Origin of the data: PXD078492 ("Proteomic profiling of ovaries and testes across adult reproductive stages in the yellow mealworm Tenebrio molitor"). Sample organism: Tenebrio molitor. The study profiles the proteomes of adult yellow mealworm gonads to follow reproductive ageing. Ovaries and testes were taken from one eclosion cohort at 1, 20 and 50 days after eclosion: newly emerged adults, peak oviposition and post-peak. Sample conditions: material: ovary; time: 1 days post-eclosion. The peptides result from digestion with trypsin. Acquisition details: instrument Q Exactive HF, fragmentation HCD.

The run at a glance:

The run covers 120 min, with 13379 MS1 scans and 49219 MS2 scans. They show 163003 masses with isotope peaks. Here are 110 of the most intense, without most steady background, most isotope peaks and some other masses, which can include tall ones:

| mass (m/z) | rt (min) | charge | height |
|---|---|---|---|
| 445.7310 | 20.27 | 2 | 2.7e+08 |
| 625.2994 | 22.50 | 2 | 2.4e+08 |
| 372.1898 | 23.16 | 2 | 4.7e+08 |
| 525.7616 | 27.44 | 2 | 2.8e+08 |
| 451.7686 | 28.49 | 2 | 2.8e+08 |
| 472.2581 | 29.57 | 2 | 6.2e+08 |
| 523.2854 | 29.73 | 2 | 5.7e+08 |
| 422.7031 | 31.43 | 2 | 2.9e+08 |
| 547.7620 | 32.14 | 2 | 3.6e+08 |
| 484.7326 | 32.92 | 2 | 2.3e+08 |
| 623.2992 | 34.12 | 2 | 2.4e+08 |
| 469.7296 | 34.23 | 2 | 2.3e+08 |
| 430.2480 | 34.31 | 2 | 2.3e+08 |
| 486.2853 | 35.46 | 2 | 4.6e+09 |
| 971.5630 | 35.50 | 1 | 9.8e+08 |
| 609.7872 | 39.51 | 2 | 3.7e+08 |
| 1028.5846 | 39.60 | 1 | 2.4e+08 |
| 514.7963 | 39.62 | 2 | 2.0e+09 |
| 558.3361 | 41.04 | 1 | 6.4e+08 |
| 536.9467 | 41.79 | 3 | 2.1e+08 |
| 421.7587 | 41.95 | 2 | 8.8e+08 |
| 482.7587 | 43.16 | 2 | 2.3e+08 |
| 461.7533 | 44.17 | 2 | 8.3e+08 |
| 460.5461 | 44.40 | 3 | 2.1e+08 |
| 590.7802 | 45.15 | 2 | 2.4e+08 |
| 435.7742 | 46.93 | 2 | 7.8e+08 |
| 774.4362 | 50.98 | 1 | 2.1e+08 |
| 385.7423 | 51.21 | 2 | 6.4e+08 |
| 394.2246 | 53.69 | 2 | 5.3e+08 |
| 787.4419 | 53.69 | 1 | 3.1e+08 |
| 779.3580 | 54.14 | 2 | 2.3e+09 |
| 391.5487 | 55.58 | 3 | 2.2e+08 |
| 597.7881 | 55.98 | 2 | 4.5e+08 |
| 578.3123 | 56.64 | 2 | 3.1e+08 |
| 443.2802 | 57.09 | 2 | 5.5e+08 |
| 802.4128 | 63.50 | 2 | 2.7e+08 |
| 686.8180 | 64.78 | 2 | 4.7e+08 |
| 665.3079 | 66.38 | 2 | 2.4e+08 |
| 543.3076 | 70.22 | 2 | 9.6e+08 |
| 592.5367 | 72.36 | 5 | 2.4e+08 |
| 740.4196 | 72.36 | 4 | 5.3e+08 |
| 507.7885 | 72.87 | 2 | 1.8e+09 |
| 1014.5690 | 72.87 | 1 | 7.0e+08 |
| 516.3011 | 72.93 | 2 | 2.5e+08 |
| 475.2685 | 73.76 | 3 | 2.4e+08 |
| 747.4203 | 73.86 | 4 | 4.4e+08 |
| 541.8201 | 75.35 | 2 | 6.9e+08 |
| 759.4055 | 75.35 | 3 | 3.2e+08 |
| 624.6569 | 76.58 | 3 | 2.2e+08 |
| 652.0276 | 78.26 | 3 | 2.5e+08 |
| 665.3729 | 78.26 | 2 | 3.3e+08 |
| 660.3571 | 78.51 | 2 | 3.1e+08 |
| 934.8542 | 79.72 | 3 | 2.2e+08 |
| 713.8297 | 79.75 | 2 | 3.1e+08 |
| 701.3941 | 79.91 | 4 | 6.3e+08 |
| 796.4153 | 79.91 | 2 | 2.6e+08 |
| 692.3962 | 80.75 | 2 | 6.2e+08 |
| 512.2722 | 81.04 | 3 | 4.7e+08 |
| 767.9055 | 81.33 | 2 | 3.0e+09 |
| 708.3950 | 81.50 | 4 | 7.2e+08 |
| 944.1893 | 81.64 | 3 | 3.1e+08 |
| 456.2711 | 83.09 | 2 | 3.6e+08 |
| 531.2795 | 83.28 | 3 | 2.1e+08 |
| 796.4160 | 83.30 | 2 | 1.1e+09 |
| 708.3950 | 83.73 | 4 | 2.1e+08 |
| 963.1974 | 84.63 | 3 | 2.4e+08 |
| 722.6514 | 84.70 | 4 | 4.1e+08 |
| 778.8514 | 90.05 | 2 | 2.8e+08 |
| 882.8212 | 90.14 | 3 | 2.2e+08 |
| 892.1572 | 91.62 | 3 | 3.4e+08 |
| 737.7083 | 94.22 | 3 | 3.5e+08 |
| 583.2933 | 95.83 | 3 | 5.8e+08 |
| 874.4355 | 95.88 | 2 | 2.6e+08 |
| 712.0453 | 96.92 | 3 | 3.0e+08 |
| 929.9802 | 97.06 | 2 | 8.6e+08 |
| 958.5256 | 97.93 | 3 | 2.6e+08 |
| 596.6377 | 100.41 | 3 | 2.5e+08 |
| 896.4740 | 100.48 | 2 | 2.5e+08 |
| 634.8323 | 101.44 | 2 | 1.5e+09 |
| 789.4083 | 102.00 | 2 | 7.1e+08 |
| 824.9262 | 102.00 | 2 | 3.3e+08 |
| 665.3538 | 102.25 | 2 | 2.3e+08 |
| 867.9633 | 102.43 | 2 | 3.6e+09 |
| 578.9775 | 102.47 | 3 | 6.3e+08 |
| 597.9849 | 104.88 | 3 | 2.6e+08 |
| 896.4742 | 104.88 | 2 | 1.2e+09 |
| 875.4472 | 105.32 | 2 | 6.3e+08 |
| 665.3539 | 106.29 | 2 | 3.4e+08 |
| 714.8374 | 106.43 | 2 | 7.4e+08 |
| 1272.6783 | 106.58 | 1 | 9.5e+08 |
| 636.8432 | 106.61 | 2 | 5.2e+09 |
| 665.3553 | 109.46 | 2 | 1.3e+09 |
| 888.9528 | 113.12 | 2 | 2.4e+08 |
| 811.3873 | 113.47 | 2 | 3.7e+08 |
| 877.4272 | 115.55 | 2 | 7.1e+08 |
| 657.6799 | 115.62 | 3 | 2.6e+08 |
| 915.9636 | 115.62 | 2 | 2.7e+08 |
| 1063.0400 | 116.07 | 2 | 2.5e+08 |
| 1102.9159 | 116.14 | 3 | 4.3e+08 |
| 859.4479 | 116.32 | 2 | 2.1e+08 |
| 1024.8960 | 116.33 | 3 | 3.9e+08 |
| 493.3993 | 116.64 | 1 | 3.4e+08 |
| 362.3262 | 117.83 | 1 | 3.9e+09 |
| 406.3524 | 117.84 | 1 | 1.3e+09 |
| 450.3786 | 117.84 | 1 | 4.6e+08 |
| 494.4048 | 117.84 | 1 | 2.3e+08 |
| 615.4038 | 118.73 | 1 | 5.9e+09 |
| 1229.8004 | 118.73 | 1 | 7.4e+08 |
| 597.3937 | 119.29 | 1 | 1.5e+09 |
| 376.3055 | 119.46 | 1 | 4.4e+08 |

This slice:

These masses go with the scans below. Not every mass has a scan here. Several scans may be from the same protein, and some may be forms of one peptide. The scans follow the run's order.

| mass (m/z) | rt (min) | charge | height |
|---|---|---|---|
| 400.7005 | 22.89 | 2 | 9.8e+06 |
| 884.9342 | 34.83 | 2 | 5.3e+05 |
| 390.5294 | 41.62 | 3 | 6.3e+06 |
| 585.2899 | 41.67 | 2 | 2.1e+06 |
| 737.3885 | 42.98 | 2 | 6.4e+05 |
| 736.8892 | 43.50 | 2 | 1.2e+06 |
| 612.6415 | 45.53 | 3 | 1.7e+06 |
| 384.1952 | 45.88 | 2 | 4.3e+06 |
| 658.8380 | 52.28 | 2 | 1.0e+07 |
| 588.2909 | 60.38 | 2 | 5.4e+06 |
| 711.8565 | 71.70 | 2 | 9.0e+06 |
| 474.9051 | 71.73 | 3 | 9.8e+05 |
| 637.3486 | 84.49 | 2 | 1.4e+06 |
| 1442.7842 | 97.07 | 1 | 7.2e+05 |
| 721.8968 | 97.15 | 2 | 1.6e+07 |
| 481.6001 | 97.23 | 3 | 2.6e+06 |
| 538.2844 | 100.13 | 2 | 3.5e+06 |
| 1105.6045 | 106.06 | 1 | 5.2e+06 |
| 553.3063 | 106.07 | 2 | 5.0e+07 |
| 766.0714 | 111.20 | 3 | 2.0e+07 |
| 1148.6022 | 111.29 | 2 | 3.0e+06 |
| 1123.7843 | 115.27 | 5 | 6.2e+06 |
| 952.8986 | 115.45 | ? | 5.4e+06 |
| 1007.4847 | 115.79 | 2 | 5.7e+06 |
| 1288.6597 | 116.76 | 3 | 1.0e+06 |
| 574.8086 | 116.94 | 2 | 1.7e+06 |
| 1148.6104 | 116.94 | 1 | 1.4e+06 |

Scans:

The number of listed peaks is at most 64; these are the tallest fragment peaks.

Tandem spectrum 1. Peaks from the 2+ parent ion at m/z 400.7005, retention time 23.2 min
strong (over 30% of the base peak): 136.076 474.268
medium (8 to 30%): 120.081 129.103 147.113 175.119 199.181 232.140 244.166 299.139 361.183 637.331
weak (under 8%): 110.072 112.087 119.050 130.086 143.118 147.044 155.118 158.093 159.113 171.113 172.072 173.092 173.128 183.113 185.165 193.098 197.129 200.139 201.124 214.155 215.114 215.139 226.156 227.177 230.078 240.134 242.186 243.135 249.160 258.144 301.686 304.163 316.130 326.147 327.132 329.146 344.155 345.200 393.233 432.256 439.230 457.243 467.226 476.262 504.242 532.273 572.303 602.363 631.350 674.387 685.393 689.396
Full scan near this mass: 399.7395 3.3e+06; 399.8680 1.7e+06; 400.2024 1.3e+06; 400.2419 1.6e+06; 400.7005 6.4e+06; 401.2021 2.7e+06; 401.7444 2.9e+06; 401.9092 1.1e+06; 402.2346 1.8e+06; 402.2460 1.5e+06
First choice: NDPLGER
Estimated confidence: 55%
Also possible: -
Peaks accounted for:
immonium R-NH3	112.087
y1-NH3	158.093
y1	175.119
b2	230.078
a3	299.139
y2	304.163
b3	327.132
y3-NH3	344.155
y3	361.183
y4-NH3	457.243
y4	474.268

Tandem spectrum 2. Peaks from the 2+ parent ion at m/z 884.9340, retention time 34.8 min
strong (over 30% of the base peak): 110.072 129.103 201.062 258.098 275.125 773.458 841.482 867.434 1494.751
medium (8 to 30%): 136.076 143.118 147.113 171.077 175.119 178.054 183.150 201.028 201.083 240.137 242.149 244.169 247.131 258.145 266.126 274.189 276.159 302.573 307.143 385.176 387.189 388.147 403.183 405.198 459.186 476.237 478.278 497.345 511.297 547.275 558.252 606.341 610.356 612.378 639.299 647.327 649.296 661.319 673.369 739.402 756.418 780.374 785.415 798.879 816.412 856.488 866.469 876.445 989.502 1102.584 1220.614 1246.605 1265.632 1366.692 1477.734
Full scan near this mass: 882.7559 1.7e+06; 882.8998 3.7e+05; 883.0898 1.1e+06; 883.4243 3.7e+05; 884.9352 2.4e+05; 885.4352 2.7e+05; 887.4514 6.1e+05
First choice: HHQTYITNLNAAEEK
Estimated confidence: 99%
Also possible: -
Peaks accounted for:
immonium H	110.072
y1-H2O	129.103
immonium Y	136.076
y1	147.113
a2	247.131
y2-H2O	258.145
internal HQ	266.126
b2	275.125
y2	276.159
b3-H2O	385.176
y3-H2O	387.189
b3	403.183
y3	405.198
y4	476.237
y5	547.275
b11++	647.327
b5-H2O	649.296
y6	661.319
b6	780.374
y14++	816.412
y9	989.502
y10	1102.584
y11	1265.632
y12	1366.692
y13-NH3	1477.734
y13	1494.751

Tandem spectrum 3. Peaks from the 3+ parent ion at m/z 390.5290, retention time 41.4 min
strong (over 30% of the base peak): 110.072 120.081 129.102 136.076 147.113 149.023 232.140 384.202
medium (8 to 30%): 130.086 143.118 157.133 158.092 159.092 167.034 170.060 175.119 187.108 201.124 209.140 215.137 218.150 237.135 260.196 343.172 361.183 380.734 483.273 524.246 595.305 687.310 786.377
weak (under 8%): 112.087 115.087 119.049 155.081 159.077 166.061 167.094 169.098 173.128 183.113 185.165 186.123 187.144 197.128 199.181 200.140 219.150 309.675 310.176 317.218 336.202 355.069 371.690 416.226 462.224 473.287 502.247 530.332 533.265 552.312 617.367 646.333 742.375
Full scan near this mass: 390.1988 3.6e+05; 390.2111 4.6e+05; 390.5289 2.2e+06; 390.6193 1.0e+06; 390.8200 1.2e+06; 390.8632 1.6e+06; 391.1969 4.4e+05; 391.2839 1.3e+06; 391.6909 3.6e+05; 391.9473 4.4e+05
First choice: FVHVYYEGR
Estimated confidence: 99%
Also possible: -
Peaks accounted for:
immonium H	110.072
immonium R-NH3	112.087
immonium F	120.081
immonium Y	136.076
y1-NH3	158.092
y1	175.119
internal VH-CO	209.140
a2	219.150
y2	232.140
internal VH	237.135
internal VHV	336.202
y3-H2O	343.172
y3	361.183
b3	384.202
y7++	462.224
b4	483.273
y4	524.246
b5	646.333
y5	687.310
y6	786.377

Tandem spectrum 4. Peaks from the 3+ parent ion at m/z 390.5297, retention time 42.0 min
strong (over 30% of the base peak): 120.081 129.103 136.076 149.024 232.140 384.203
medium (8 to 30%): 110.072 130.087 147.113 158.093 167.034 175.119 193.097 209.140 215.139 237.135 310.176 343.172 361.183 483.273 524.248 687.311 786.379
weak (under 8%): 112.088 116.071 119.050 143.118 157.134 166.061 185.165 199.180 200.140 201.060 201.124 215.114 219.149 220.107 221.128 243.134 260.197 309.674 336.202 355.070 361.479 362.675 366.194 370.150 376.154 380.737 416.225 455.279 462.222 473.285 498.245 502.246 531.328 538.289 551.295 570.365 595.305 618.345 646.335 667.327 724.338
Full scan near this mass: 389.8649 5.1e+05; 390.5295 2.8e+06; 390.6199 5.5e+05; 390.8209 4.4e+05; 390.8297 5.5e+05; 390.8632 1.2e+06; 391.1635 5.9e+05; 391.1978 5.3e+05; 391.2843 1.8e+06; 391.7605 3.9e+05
Same precursor as scan 3. Recurring here: scan 3's b5, y1, y2, y3, y4, y5, y6 and y7++.
First choice: FVHVYYEGR
Estimated confidence: 99%
Also possible: -
Peaks accounted for:
immonium H	110.072
immonium R-NH3	112.088
immonium F	120.081
immonium Y	136.076
y1-NH3	158.093
y1	175.119
internal VH-CO	209.140
y2-NH3	215.114
a2	219.149
y2	232.140
internal VH	237.135
internal VHV	336.202
y3-H2O	343.172
y3	361.183
b3-H2O	366.194
b3	384.203
a4	455.279
y7++	462.222
b4	483.273
y4	524.248
a5	618.345
b5	646.335
y5	687.311
y6	786.379

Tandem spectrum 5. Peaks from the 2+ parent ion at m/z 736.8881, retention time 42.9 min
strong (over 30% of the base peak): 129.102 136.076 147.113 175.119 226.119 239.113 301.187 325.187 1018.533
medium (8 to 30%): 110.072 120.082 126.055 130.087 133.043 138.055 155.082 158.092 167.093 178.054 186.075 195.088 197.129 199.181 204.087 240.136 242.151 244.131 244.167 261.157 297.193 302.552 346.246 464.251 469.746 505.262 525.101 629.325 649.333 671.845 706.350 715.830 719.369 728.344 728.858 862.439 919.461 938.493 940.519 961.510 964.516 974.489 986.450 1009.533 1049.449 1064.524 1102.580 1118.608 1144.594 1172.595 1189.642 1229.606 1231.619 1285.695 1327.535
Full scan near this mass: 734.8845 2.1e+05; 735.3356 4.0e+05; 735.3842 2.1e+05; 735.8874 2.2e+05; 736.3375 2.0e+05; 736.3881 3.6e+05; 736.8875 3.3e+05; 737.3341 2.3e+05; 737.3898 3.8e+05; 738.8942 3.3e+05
First choice: RITC(cam)PPNVAYGPK
Estimated confidence: 90%
Also possible: -
Peaks accounted for:
y1-H2O	129.102
y1-NH3	130.087
immonium C(cam)	133.043
immonium Y	136.076
y1	147.113
y2	244.167
y3	301.187
y4	464.251
b8++	469.746
b9++	505.262
b8	938.493
b9	1009.533
a10	1144.594
b10	1172.595
b11	1229.606

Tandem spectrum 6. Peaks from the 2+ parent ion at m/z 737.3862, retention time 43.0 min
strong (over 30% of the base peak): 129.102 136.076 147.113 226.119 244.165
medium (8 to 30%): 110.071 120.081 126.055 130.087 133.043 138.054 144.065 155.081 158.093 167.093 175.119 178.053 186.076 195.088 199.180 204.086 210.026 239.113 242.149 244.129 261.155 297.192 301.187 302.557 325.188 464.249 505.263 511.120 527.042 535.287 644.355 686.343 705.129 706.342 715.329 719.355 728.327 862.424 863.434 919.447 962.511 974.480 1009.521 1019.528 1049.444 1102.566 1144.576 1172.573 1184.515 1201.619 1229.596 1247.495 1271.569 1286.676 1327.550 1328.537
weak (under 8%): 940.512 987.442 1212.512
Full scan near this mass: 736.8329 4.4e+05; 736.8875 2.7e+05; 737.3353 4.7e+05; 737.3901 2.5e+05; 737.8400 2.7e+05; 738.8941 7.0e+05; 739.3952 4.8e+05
First choice: RITC(cam)PPNVAYGPK picked at isotope +1
Estimated confidence: 65%
Also possible: -
Peaks accounted for:
y1-H2O	129.102
y1-NH3	130.087
immonium C(cam)	133.043
immonium Y	136.076
y1	147.113
y2	244.165
y3	301.187
y4	464.249
b9++	505.263
y5	535.287
b9	1009.521
b10	1172.573
b11	1229.596

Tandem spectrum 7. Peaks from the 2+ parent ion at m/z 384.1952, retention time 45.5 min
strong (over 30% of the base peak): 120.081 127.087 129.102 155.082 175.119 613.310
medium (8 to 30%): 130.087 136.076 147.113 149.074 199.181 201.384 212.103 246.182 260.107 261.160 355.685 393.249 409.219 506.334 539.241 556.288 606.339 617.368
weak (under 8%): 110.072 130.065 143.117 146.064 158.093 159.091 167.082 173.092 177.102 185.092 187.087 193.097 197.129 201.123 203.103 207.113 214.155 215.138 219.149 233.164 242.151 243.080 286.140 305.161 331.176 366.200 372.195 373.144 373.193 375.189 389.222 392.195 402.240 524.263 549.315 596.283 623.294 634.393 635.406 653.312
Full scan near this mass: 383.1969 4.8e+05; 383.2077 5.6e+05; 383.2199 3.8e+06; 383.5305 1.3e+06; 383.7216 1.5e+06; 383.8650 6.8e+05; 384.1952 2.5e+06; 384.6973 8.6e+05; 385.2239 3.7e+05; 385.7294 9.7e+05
First choice: GPGFSFR
Estimated confidence: 98%
Also possible: -
Peaks accounted for:
immonium F	120.081
a2	127.087
b2	155.082
y1-NH3	158.093
y1	175.119
b3	212.103
y2-NH3	305.161
y6++	355.685
prec-H2O++	375.189
y3-NH3	392.195
y3	409.219
y4	556.288
y5-NH3	596.283
y5	613.310

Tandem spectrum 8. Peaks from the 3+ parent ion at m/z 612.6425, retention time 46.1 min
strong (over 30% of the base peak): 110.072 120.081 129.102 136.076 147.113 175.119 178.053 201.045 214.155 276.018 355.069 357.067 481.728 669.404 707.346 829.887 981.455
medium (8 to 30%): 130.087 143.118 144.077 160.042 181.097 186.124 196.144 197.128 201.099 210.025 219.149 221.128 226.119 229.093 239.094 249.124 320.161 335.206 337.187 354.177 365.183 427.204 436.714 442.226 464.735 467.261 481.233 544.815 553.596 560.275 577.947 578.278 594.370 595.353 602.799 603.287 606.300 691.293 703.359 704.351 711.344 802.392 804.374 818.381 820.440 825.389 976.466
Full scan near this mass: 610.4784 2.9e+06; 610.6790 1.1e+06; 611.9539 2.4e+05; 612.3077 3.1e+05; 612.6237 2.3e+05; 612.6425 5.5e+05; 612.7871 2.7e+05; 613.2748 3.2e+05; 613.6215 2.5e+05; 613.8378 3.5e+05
First choice: no peptide assigned

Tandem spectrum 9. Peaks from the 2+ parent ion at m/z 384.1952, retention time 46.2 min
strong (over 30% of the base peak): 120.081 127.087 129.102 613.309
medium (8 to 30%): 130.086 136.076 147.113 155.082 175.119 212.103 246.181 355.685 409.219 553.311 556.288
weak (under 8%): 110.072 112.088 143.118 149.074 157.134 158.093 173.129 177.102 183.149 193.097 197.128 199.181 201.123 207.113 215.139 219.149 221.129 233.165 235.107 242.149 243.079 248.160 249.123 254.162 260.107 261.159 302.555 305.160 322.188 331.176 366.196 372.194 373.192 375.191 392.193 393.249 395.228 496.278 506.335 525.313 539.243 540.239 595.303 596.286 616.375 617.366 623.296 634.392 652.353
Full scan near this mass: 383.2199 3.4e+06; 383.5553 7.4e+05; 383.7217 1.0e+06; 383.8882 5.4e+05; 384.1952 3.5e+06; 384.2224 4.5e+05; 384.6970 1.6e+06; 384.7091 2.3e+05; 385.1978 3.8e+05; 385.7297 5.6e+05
Same precursor as scan 7. Shared peaks include that scan's b2, b3, y1, y3, y4, y5 and y6++.
First choice: GPGFSFR
Estimated confidence: 99%
Also possible: -
Peaks accounted for:
immonium R-NH3	112.088
immonium F	120.081
a2	127.087
b2	155.082
y1-NH3	158.093
y1	175.119
internal FS-CO	207.113
b3	212.103
internal FS	235.107
y2-NH3	305.160
y2	322.188
y6++	355.685
prec-H2O++	375.191
y3-NH3	392.193
y3	409.219
y4	556.288
y5-H2O	595.303
y5-NH3	596.286
y5	613.309

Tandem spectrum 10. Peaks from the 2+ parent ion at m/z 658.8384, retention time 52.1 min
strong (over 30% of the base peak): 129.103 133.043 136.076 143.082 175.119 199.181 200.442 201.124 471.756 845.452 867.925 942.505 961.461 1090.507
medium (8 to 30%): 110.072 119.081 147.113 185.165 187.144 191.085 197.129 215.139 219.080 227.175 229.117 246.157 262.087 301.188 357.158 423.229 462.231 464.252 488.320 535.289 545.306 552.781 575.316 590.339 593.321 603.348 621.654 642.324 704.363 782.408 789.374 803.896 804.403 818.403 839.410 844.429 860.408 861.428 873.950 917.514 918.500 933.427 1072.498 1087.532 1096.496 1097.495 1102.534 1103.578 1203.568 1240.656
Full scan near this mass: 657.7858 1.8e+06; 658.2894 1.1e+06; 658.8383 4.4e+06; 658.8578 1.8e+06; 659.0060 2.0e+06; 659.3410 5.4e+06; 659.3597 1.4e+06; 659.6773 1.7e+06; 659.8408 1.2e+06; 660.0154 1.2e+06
Against scan 5, the neutral mass is about 156.10 Da lighter. The peaks in common include scan 5's y1, y3 and y4.
First choice: ITC(cam)PPNVAYGPK
Estimated confidence: 99%
Also possible: -
Peaks accounted for:
y1-H2O	129.103
immonium C(cam)	133.043
immonium Y	136.076
y1	147.113
a2	187.144
b2-H2O	197.129
b2	215.139
y3	301.188
b3-H2O	357.158
y8++	423.229
y4	464.252
y9++	471.756
y5	535.289
internal PPNVAY	642.324
y8	845.452
y9	942.505
y10	1102.534

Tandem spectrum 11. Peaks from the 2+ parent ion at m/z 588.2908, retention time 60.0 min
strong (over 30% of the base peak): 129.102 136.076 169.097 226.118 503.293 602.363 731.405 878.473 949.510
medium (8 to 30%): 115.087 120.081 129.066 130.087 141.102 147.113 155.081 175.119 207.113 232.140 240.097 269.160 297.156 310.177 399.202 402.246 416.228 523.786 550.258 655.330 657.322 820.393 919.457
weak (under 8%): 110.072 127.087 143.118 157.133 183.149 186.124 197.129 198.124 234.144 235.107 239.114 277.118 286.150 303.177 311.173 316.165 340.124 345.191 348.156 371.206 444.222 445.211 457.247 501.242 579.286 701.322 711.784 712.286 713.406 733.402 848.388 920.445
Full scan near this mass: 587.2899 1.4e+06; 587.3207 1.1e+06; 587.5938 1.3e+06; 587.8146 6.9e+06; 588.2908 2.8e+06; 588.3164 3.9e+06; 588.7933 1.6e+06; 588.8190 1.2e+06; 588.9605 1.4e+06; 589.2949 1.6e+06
First choice: QQVYAEFYK
Estimated confidence: 99%
Also possible: -
Peaks accounted for:
immonium F	120.081
y1-H2O	129.102
y1-NH3	130.087
immonium Y	136.076
y1	147.113
b2-H2O	239.114
b2-NH3	240.097
y2	310.177
y3	457.247
b4-H2O	501.242
prec-H2O++	579.286
y5	657.322
b6-H2O	701.322
y6	820.393
b7-H2O	848.388
y7	919.457

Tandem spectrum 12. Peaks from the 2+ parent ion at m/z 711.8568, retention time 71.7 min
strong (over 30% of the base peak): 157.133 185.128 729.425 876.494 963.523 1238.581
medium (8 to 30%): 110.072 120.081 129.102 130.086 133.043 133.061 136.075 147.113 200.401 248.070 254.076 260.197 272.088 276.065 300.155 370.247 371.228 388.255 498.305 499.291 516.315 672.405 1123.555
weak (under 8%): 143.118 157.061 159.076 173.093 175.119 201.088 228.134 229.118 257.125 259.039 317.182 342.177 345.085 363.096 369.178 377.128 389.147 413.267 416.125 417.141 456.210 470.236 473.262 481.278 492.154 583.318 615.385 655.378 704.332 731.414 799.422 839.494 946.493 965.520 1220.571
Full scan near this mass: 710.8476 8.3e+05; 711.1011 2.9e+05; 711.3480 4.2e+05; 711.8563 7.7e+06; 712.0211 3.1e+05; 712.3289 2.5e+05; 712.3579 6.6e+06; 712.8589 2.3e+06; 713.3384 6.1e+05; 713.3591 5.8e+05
First choice: AIDC(cam)SFGGVQQLK
Estimated confidence: 99%
Also possible: -
Peaks accounted for:
immonium F	120.081
y1-H2O	129.102
y1-NH3	130.086
immonium C(cam)	133.043
y1	147.113
a2	157.133
b2	185.128
internal VQ	228.134
internal ID	229.118
internal C(cam)S	248.070
internal QQ	257.125
y2	260.197
internal DC(cam)	276.065
b3	300.155
internal GGVQ	342.177
internal DC(cam)S-H2O	345.085
internal DC(cam)S	363.096
y3-H2O	370.247
y3-NH3	371.228
y3	388.255
internal IDC(cam)	389.147
y9-H2O++	473.262
y4-H2O	498.305
y4-NH3	499.291
y4	516.315
y5	615.385
y6-NH3	655.378
y6	672.405
y7	729.425
y8	876.494
y9-NH3	946.493
y9	963.523
y10	1123.555
y11-H2O	1220.571
y11	1238.581

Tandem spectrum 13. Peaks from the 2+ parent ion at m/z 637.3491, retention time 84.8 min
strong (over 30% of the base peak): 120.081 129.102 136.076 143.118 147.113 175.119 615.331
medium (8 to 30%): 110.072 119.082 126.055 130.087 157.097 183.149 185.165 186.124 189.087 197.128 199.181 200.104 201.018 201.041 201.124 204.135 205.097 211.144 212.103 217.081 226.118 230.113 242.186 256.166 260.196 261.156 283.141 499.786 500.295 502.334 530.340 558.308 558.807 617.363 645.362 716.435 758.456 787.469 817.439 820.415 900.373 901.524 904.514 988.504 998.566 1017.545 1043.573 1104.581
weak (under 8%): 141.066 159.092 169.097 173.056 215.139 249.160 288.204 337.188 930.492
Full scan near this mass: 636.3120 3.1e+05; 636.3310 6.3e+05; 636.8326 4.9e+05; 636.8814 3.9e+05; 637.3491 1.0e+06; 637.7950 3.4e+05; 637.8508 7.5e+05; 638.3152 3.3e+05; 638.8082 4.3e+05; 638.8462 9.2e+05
First choice: FGAPNAVDTIIR
Estimated confidence: 99%
Also possible: -
Peaks accounted for:
immonium F	120.081
y1	175.119
b2	205.097
internal GAP	226.118
internal APN	283.141
y2	288.204
y9++	499.786
y4	502.334
y5	617.363
y6	716.435
y7	787.469
y9	998.566

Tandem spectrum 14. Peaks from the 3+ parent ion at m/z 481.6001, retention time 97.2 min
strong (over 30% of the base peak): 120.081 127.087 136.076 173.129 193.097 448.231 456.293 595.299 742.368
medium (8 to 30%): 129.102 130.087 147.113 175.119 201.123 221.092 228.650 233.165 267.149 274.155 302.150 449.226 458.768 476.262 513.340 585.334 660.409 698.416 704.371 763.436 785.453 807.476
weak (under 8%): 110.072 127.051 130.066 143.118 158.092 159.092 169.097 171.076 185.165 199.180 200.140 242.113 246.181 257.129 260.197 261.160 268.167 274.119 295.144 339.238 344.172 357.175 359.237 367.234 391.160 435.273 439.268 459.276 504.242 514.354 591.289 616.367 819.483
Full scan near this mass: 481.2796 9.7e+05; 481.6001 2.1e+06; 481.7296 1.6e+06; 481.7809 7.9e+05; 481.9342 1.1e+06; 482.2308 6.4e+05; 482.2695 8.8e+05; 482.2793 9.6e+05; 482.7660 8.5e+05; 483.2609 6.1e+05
First choice: GDISTAISLEPALR
Estimated confidence: 90%
Also possible: -
Peaks accounted for:
y1-NH3	158.092
y1	175.119
y4++	228.650
y3	359.237
y4-NH3	439.268
y4	456.293
y5	585.334
y6	698.416
y7	785.453

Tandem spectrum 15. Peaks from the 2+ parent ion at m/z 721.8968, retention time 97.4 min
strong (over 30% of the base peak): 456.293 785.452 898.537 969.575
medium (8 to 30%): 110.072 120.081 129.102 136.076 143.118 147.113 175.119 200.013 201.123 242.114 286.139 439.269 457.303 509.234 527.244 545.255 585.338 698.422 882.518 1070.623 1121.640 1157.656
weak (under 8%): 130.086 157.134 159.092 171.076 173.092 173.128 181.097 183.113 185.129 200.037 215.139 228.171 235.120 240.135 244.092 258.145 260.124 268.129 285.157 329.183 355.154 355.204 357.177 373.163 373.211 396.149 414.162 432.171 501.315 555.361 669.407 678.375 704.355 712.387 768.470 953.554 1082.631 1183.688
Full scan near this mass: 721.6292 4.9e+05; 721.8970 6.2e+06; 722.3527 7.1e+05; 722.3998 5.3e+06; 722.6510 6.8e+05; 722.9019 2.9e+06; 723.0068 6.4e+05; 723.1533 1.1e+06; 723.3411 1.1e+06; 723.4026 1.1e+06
Same neutral mass as scan 14, in a different charge state and at about the same time. Recurring here: that scan's y1, y4, y5, y6 and y7.
First choice: GDISTAISLEPALR
Estimated confidence: 99%
Also possible: -
Peaks accounted for:
internal AI-CO	157.134
internal TA	173.092
internal IS-CO	173.128
y1	175.119
internal IS-H2O	183.113
internal AI	185.129
internal IS	201.123
internal STA-H2O	242.114
a3	258.145
internal STA	260.124
b3-H2O	268.129
b3	286.139
internal ISTA	373.211
y4-NH3	439.269
y4	456.293
b6-H2O	527.244
b6	545.255
y5	585.338
y6	698.422
y7	785.452
y8	898.537
y9	969.575
y10	1070.623
y11	1157.656

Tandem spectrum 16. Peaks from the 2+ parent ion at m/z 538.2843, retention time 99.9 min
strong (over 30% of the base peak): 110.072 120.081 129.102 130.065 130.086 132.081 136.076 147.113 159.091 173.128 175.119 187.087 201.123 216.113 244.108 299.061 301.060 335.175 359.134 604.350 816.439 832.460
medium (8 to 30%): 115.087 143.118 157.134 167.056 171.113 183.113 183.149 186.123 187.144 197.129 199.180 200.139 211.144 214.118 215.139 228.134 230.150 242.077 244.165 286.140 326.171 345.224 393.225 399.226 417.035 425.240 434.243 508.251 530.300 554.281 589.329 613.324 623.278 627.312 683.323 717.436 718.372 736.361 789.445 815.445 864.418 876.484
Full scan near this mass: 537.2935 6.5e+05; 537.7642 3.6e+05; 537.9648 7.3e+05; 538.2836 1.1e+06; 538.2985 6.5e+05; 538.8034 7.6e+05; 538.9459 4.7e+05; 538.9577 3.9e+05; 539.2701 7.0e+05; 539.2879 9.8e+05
First choice: GWDIGLVGMK
Estimated confidence: 99%
Also possible: -
Peaks accounted for:
y1-H2O	129.102
y1-NH3	130.086
y1	147.113
immonium W	159.091
a2	216.113
b2	244.108
internal DIG	286.140
y3	335.175
b3	359.134
internal DIGL	399.226
y4	434.243
y5-NH3	530.300
y6	604.350
y7	717.436
y8	832.460

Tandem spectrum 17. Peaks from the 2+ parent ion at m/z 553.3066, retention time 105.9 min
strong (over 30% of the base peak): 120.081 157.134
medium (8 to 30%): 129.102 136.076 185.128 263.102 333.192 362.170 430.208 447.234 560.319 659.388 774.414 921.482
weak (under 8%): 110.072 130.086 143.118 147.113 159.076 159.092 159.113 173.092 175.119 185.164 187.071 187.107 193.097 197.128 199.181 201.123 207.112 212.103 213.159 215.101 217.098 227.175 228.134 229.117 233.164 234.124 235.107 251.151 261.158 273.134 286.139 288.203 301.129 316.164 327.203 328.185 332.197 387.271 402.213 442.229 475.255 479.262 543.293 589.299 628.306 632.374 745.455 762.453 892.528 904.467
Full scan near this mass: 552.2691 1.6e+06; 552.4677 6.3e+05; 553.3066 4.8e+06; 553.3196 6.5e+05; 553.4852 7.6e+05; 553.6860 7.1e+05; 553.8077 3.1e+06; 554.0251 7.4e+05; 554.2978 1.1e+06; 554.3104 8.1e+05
First choice: AIFDVINWK
Estimated confidence: 99%
Also possible: -
Peaks accounted for:
immonium F	120.081
y1-H2O	129.102
y1-NH3	130.086
y1	147.113
a2	157.134
immonium W	159.092
b2	185.128
internal VI-CO	185.164
internal DV-CO	187.107
internal VI	213.159
internal DV	215.101
internal IN	228.134
internal IF-CO	233.164
internal FD-CO	235.107
internal IF	261.158
internal FD	263.102
internal NW-CO	273.134
internal NW	301.129
y2-NH3	316.164
internal VIN	327.203
internal DVI	328.185
b3	332.197
y2	333.192
internal FDV	362.170
y3-NH3	430.208
internal DVIN	442.229
y3	447.234
internal IFDV	475.255
y4-NH3	543.293
y4	560.319
y6	774.414
y7	921.482

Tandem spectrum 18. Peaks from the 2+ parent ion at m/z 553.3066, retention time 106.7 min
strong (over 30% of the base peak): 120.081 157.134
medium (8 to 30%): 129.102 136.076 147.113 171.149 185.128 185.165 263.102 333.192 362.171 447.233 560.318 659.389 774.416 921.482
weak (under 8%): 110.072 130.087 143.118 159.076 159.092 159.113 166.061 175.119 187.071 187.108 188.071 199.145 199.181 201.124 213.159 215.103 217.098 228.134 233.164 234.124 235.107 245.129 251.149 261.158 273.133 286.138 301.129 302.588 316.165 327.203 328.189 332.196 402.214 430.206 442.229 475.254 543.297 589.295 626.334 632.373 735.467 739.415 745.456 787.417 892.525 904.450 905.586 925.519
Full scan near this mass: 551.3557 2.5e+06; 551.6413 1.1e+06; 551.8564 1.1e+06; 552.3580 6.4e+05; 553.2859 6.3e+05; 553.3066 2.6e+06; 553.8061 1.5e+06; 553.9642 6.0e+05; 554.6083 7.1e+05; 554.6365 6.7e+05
Same precursor as scan 17. The peaks in common include that scan's b2, b3, y1, y2, y3, y4, y6 and y7.
First choice: AIFDVINWK
Estimated confidence: 99%
Also possible: -
Peaks accounted for:
immonium F	120.081
y1-H2O	129.102
y1-NH3	130.087
y1	147.113
a2	157.134
immonium W	159.092
b2	185.128
internal VI-CO	185.165
internal DV-CO	187.108
internal VI	213.159
internal DV	215.103
internal IN	228.134
internal IF-CO	233.164
internal FD-CO	235.107
internal IF	261.158
internal FD	263.102
internal NW-CO	273.133
internal NW	301.129
y2-NH3	316.165
internal VIN	327.203
internal DVI	328.189
b3	332.196
y2	333.192
internal FDV	362.171
y3-NH3	430.206
internal DVIN	442.229
y3	447.233
internal IFDV	475.254
y4-NH3	543.297
y4	560.318
y6	774.416
y7-NH3	904.450
y7	921.482

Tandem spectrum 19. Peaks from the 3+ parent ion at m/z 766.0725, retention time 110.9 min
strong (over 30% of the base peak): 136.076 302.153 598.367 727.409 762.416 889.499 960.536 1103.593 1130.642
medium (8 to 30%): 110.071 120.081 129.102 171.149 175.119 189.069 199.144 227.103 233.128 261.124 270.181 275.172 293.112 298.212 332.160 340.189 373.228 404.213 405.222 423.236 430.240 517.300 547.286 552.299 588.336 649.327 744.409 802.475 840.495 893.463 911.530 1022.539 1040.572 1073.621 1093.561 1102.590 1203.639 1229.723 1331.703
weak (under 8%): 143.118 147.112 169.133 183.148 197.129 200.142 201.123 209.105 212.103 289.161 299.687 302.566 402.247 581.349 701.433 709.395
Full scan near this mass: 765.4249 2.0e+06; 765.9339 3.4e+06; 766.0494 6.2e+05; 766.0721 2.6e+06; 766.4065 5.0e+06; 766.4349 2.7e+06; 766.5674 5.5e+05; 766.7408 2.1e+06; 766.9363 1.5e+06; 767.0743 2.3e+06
First choice: AHTLPELPYAYEALEPVINR
Estimated confidence: 99%
Also possible: -
Peaks accounted for:
immonium H	110.071
immonium Y	136.076
internal PV-CO	169.133
y1	175.119
internal PV	197.129
b2	209.105
internal PE	227.103
internal PY-CO	233.128
internal PY	261.124
y2	289.161
internal YE	293.112
y5++	299.687
internal PYA	332.160
internal LPE	340.189
y3	402.247
b4-H2O	405.222
b4	423.236
b8++	430.240
b10++	547.286
y5	598.367
b6	649.327
y6-H2O	709.395
y6	727.409
b7-H2O	744.409
b7	762.416
y7	840.495
y8	911.530
b9	1022.539
y9	1040.572
b10	1093.561
y10	1203.639

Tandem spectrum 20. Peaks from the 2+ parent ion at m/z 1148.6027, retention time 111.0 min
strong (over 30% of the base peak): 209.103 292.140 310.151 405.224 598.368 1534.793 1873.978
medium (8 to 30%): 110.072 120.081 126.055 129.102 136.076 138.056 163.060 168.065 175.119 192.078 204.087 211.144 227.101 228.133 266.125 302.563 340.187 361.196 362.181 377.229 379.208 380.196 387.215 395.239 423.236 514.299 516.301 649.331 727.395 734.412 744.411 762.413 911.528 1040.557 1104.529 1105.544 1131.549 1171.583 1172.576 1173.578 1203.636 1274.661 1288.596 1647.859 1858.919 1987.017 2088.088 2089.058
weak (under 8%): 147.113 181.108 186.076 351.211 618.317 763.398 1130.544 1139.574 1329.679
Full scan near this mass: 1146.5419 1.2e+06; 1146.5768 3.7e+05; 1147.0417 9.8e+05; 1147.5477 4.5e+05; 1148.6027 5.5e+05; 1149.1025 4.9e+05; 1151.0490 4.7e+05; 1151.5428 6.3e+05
The same neutral mass as scan 19, in a different charge state and at about the same time. Shared peaks include that scan's b6, b7, y1, y5, y6, y8, y9 and y10.
First choice: AHTLPELPYAYEALEPVINR
Estimated confidence: 99%
Also possible: -
Peaks accounted for:
immonium H	110.072
immonium Y	136.076
y1	175.119
a2	181.108
b2	209.103
internal LP	211.144
internal PE	227.101
internal IN	228.133
b3-H2O	292.140
b3	310.151
internal LPE	340.187
a4	395.239
b4-H2O	405.224
b4	423.236
y5	598.368
b6	649.331
y6	727.395
b7-H2O	744.411
b7	762.413
y8	911.528
y9	1040.557
y10	1203.636
y11	1274.661
y13	1534.793
y14	1647.859
y16	1873.978
y17	1987.017
y18	2088.088

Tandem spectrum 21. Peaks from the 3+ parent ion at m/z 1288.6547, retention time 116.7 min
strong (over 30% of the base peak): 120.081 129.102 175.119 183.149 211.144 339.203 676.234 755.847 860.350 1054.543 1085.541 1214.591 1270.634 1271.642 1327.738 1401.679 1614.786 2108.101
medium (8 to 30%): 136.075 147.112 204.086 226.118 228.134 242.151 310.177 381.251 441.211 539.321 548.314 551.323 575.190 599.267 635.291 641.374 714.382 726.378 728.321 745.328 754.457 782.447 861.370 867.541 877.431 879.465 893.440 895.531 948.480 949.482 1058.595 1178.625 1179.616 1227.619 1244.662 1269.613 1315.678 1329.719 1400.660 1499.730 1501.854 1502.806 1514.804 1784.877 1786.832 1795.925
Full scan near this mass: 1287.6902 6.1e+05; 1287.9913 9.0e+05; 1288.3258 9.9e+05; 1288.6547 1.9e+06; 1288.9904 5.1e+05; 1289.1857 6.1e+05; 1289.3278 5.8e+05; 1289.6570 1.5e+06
First choice: IATC(cam)GNQDPLQATTGLIPLLGIDVWEHAYYLQYK picked at isotope +2
Estimated confidence: 90%
Also possible: IATC(cam)GNQDPLQ(deam)ATTGLIPLLGIDVWEHAYYLQYK picked at isotope +1 (prob. 10%)
Peaks accounted for (first sequence):
y1-H2O	129.102
immonium Y	136.075
y1	147.112
y2	310.177
internal PLQ	339.203
internal GLIP	381.251
y4	551.323
b6-H2O	599.267
y5	714.382
b7	745.328
b8	860.350
y6	877.431
y7	948.480
y15++	949.482
y17++	1054.543
y8	1085.541
y9	1214.591
b12	1269.613
y10	1400.660
y11	1499.730
y12	1614.786
y14	1784.877
y17	2108.101

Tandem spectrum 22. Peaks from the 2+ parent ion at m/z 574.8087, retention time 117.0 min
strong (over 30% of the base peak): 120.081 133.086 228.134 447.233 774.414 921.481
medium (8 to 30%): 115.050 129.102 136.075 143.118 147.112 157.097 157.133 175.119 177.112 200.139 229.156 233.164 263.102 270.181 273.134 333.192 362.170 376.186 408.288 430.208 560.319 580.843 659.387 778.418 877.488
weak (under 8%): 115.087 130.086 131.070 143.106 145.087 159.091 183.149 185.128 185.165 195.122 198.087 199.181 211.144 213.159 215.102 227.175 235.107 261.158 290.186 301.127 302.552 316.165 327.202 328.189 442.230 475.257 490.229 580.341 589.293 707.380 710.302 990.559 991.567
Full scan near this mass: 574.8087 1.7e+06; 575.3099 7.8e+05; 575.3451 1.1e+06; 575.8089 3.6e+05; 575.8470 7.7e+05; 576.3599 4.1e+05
Against scan 17, this peptide measures about 43.00 Da heavier. Recurring here: scan 17's y1, y2, y3, y4, y6 and y7. Moved by the same mass: that scan's b2 to 228.134.
First choice: (carb)-AIFDVINWK
Estimated confidence: 85%
Also possible: -
Peaks accounted for:
b1	115.050
immonium F	120.081
y1-H2O	129.102
y1-NH3	130.086
y1	147.112
immonium W	159.091
internal VI-CO	185.165
a2	200.139
internal VI	213.159
internal DV	215.102
b2	228.134
internal IF-CO	233.164
internal FD-CO	235.107
internal IF	261.158
internal FD	263.102
internal NW-CO	273.134
internal NW	301.127
y2-NH3	316.165
internal VIN	327.202
internal DVI	328.189
y2	333.192
internal FDV	362.170
internal IFD	376.186
y3-NH3	430.208
internal DVIN	442.230
y3	447.233
internal IFDV	475.257
b4	490.229
y4	560.319
b5	589.293
y5	659.387
y6	774.414
y7	921.481

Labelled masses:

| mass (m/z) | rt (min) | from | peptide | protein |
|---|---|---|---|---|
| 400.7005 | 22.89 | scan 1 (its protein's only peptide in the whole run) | NDPLGER (uncertain) | Uncharacterized protein (A0A8J6HNH4), if the peptide is right (rests on one peptide) |
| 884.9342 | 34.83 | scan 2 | HHQTYITNLNAAEEK | peptidylprolyl isomerase (A0A8J6LEY9) |
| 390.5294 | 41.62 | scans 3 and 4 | FVHVYYEGR | peptidylprolyl isomerase (A0A8J6LEY9) |
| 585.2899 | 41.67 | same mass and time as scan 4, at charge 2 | FVHVYYEGR | peptidylprolyl isomerase (A0A8J6LEY9) |
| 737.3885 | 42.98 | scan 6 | RITC(cam)PPNVAYGPK picked at isotope +1 (uncertain) | peptidylprolyl isomerase (A0A8J6LEY9), if the peptide is right |
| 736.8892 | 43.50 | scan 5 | RITC(cam)PPNVAYGPK | peptidylprolyl isomerase (A0A8J6LEY9) |
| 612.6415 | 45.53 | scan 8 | unknown | - |
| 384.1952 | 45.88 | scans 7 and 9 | GPGFSFR | peptidylprolyl isomerase (A0A8J6LEY9) |
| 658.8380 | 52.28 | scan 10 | ITC(cam)PPNVAYGPK | peptidylprolyl isomerase (A0A8J6LEY9) |
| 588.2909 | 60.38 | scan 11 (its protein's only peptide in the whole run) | QQVYAEFYK | GMP reductase (A0A8J6HD04) (rests on one peptide) |
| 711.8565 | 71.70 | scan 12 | AIDC(cam)SFGGVQQLK | peptidylprolyl isomerase (A0A8J6LEY9) |
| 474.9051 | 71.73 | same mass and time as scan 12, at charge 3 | AIDC(cam)SFGGVQQLK | peptidylprolyl isomerase (A0A8J6LEY9) |
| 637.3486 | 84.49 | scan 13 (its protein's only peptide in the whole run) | FGAPNAVDTIIR | inx (rests on one peptide) |
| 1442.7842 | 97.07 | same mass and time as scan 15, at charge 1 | GDISTAISLEPALR | peptidylprolyl isomerase (A0A8J6LEY9) |
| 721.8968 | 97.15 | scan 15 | GDISTAISLEPALR | peptidylprolyl isomerase (A0A8J6LEY9) |
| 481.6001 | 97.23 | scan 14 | GDISTAISLEPALR | peptidylprolyl isomerase (A0A8J6LEY9) |
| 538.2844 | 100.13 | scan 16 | GWDIGLVGMK | peptidylprolyl isomerase (A0A8J6LEY9) |
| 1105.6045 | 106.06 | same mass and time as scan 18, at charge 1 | AIFDVINWK | peptidylprolyl isomerase (A0A8J6LEY9) |
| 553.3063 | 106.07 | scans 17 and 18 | AIFDVINWK | peptidylprolyl isomerase (A0A8J6LEY9) |
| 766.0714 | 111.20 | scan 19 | AHTLPELPYAYEALEPVINR | peptidylprolyl isomerase (A0A8J6LEY9) |
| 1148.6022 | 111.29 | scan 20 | AHTLPELPYAYEALEPVINR | peptidylprolyl isomerase (A0A8J6LEY9) |
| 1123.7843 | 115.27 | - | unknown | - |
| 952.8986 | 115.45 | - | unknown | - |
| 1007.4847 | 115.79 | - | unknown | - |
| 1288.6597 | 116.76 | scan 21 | IATC(cam)GNQDPLQATTGLIPLLGIDVWEHAYYLQYK picked at isotope +2 | peptidylprolyl isomerase (A0A8J6LEY9) |
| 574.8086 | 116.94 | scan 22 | (carb)-AIFDVINWK | peptidylprolyl isomerase (A0A8J6LEY9) |
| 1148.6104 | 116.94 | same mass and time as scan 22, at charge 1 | (carb)-AIFDVINWK | peptidylprolyl isomerase (A0A8J6LEY9) |

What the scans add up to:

- Scans 2, 3, 4, 5, 7, 9, 10, 12, 14, 15, 16, 17, 18, 19, 20, 21 and 22: 11 peptides of peptidylprolyl isomerase (GEV33_012544, A0A8J6LEY9). These scans cover residues 107-115, 129-135, 144-153, 159-171, 261-280, 290-304, 312-325, 355-367, 396-429 and 438-446 of its 458 residues. Scan 6 may belong here too.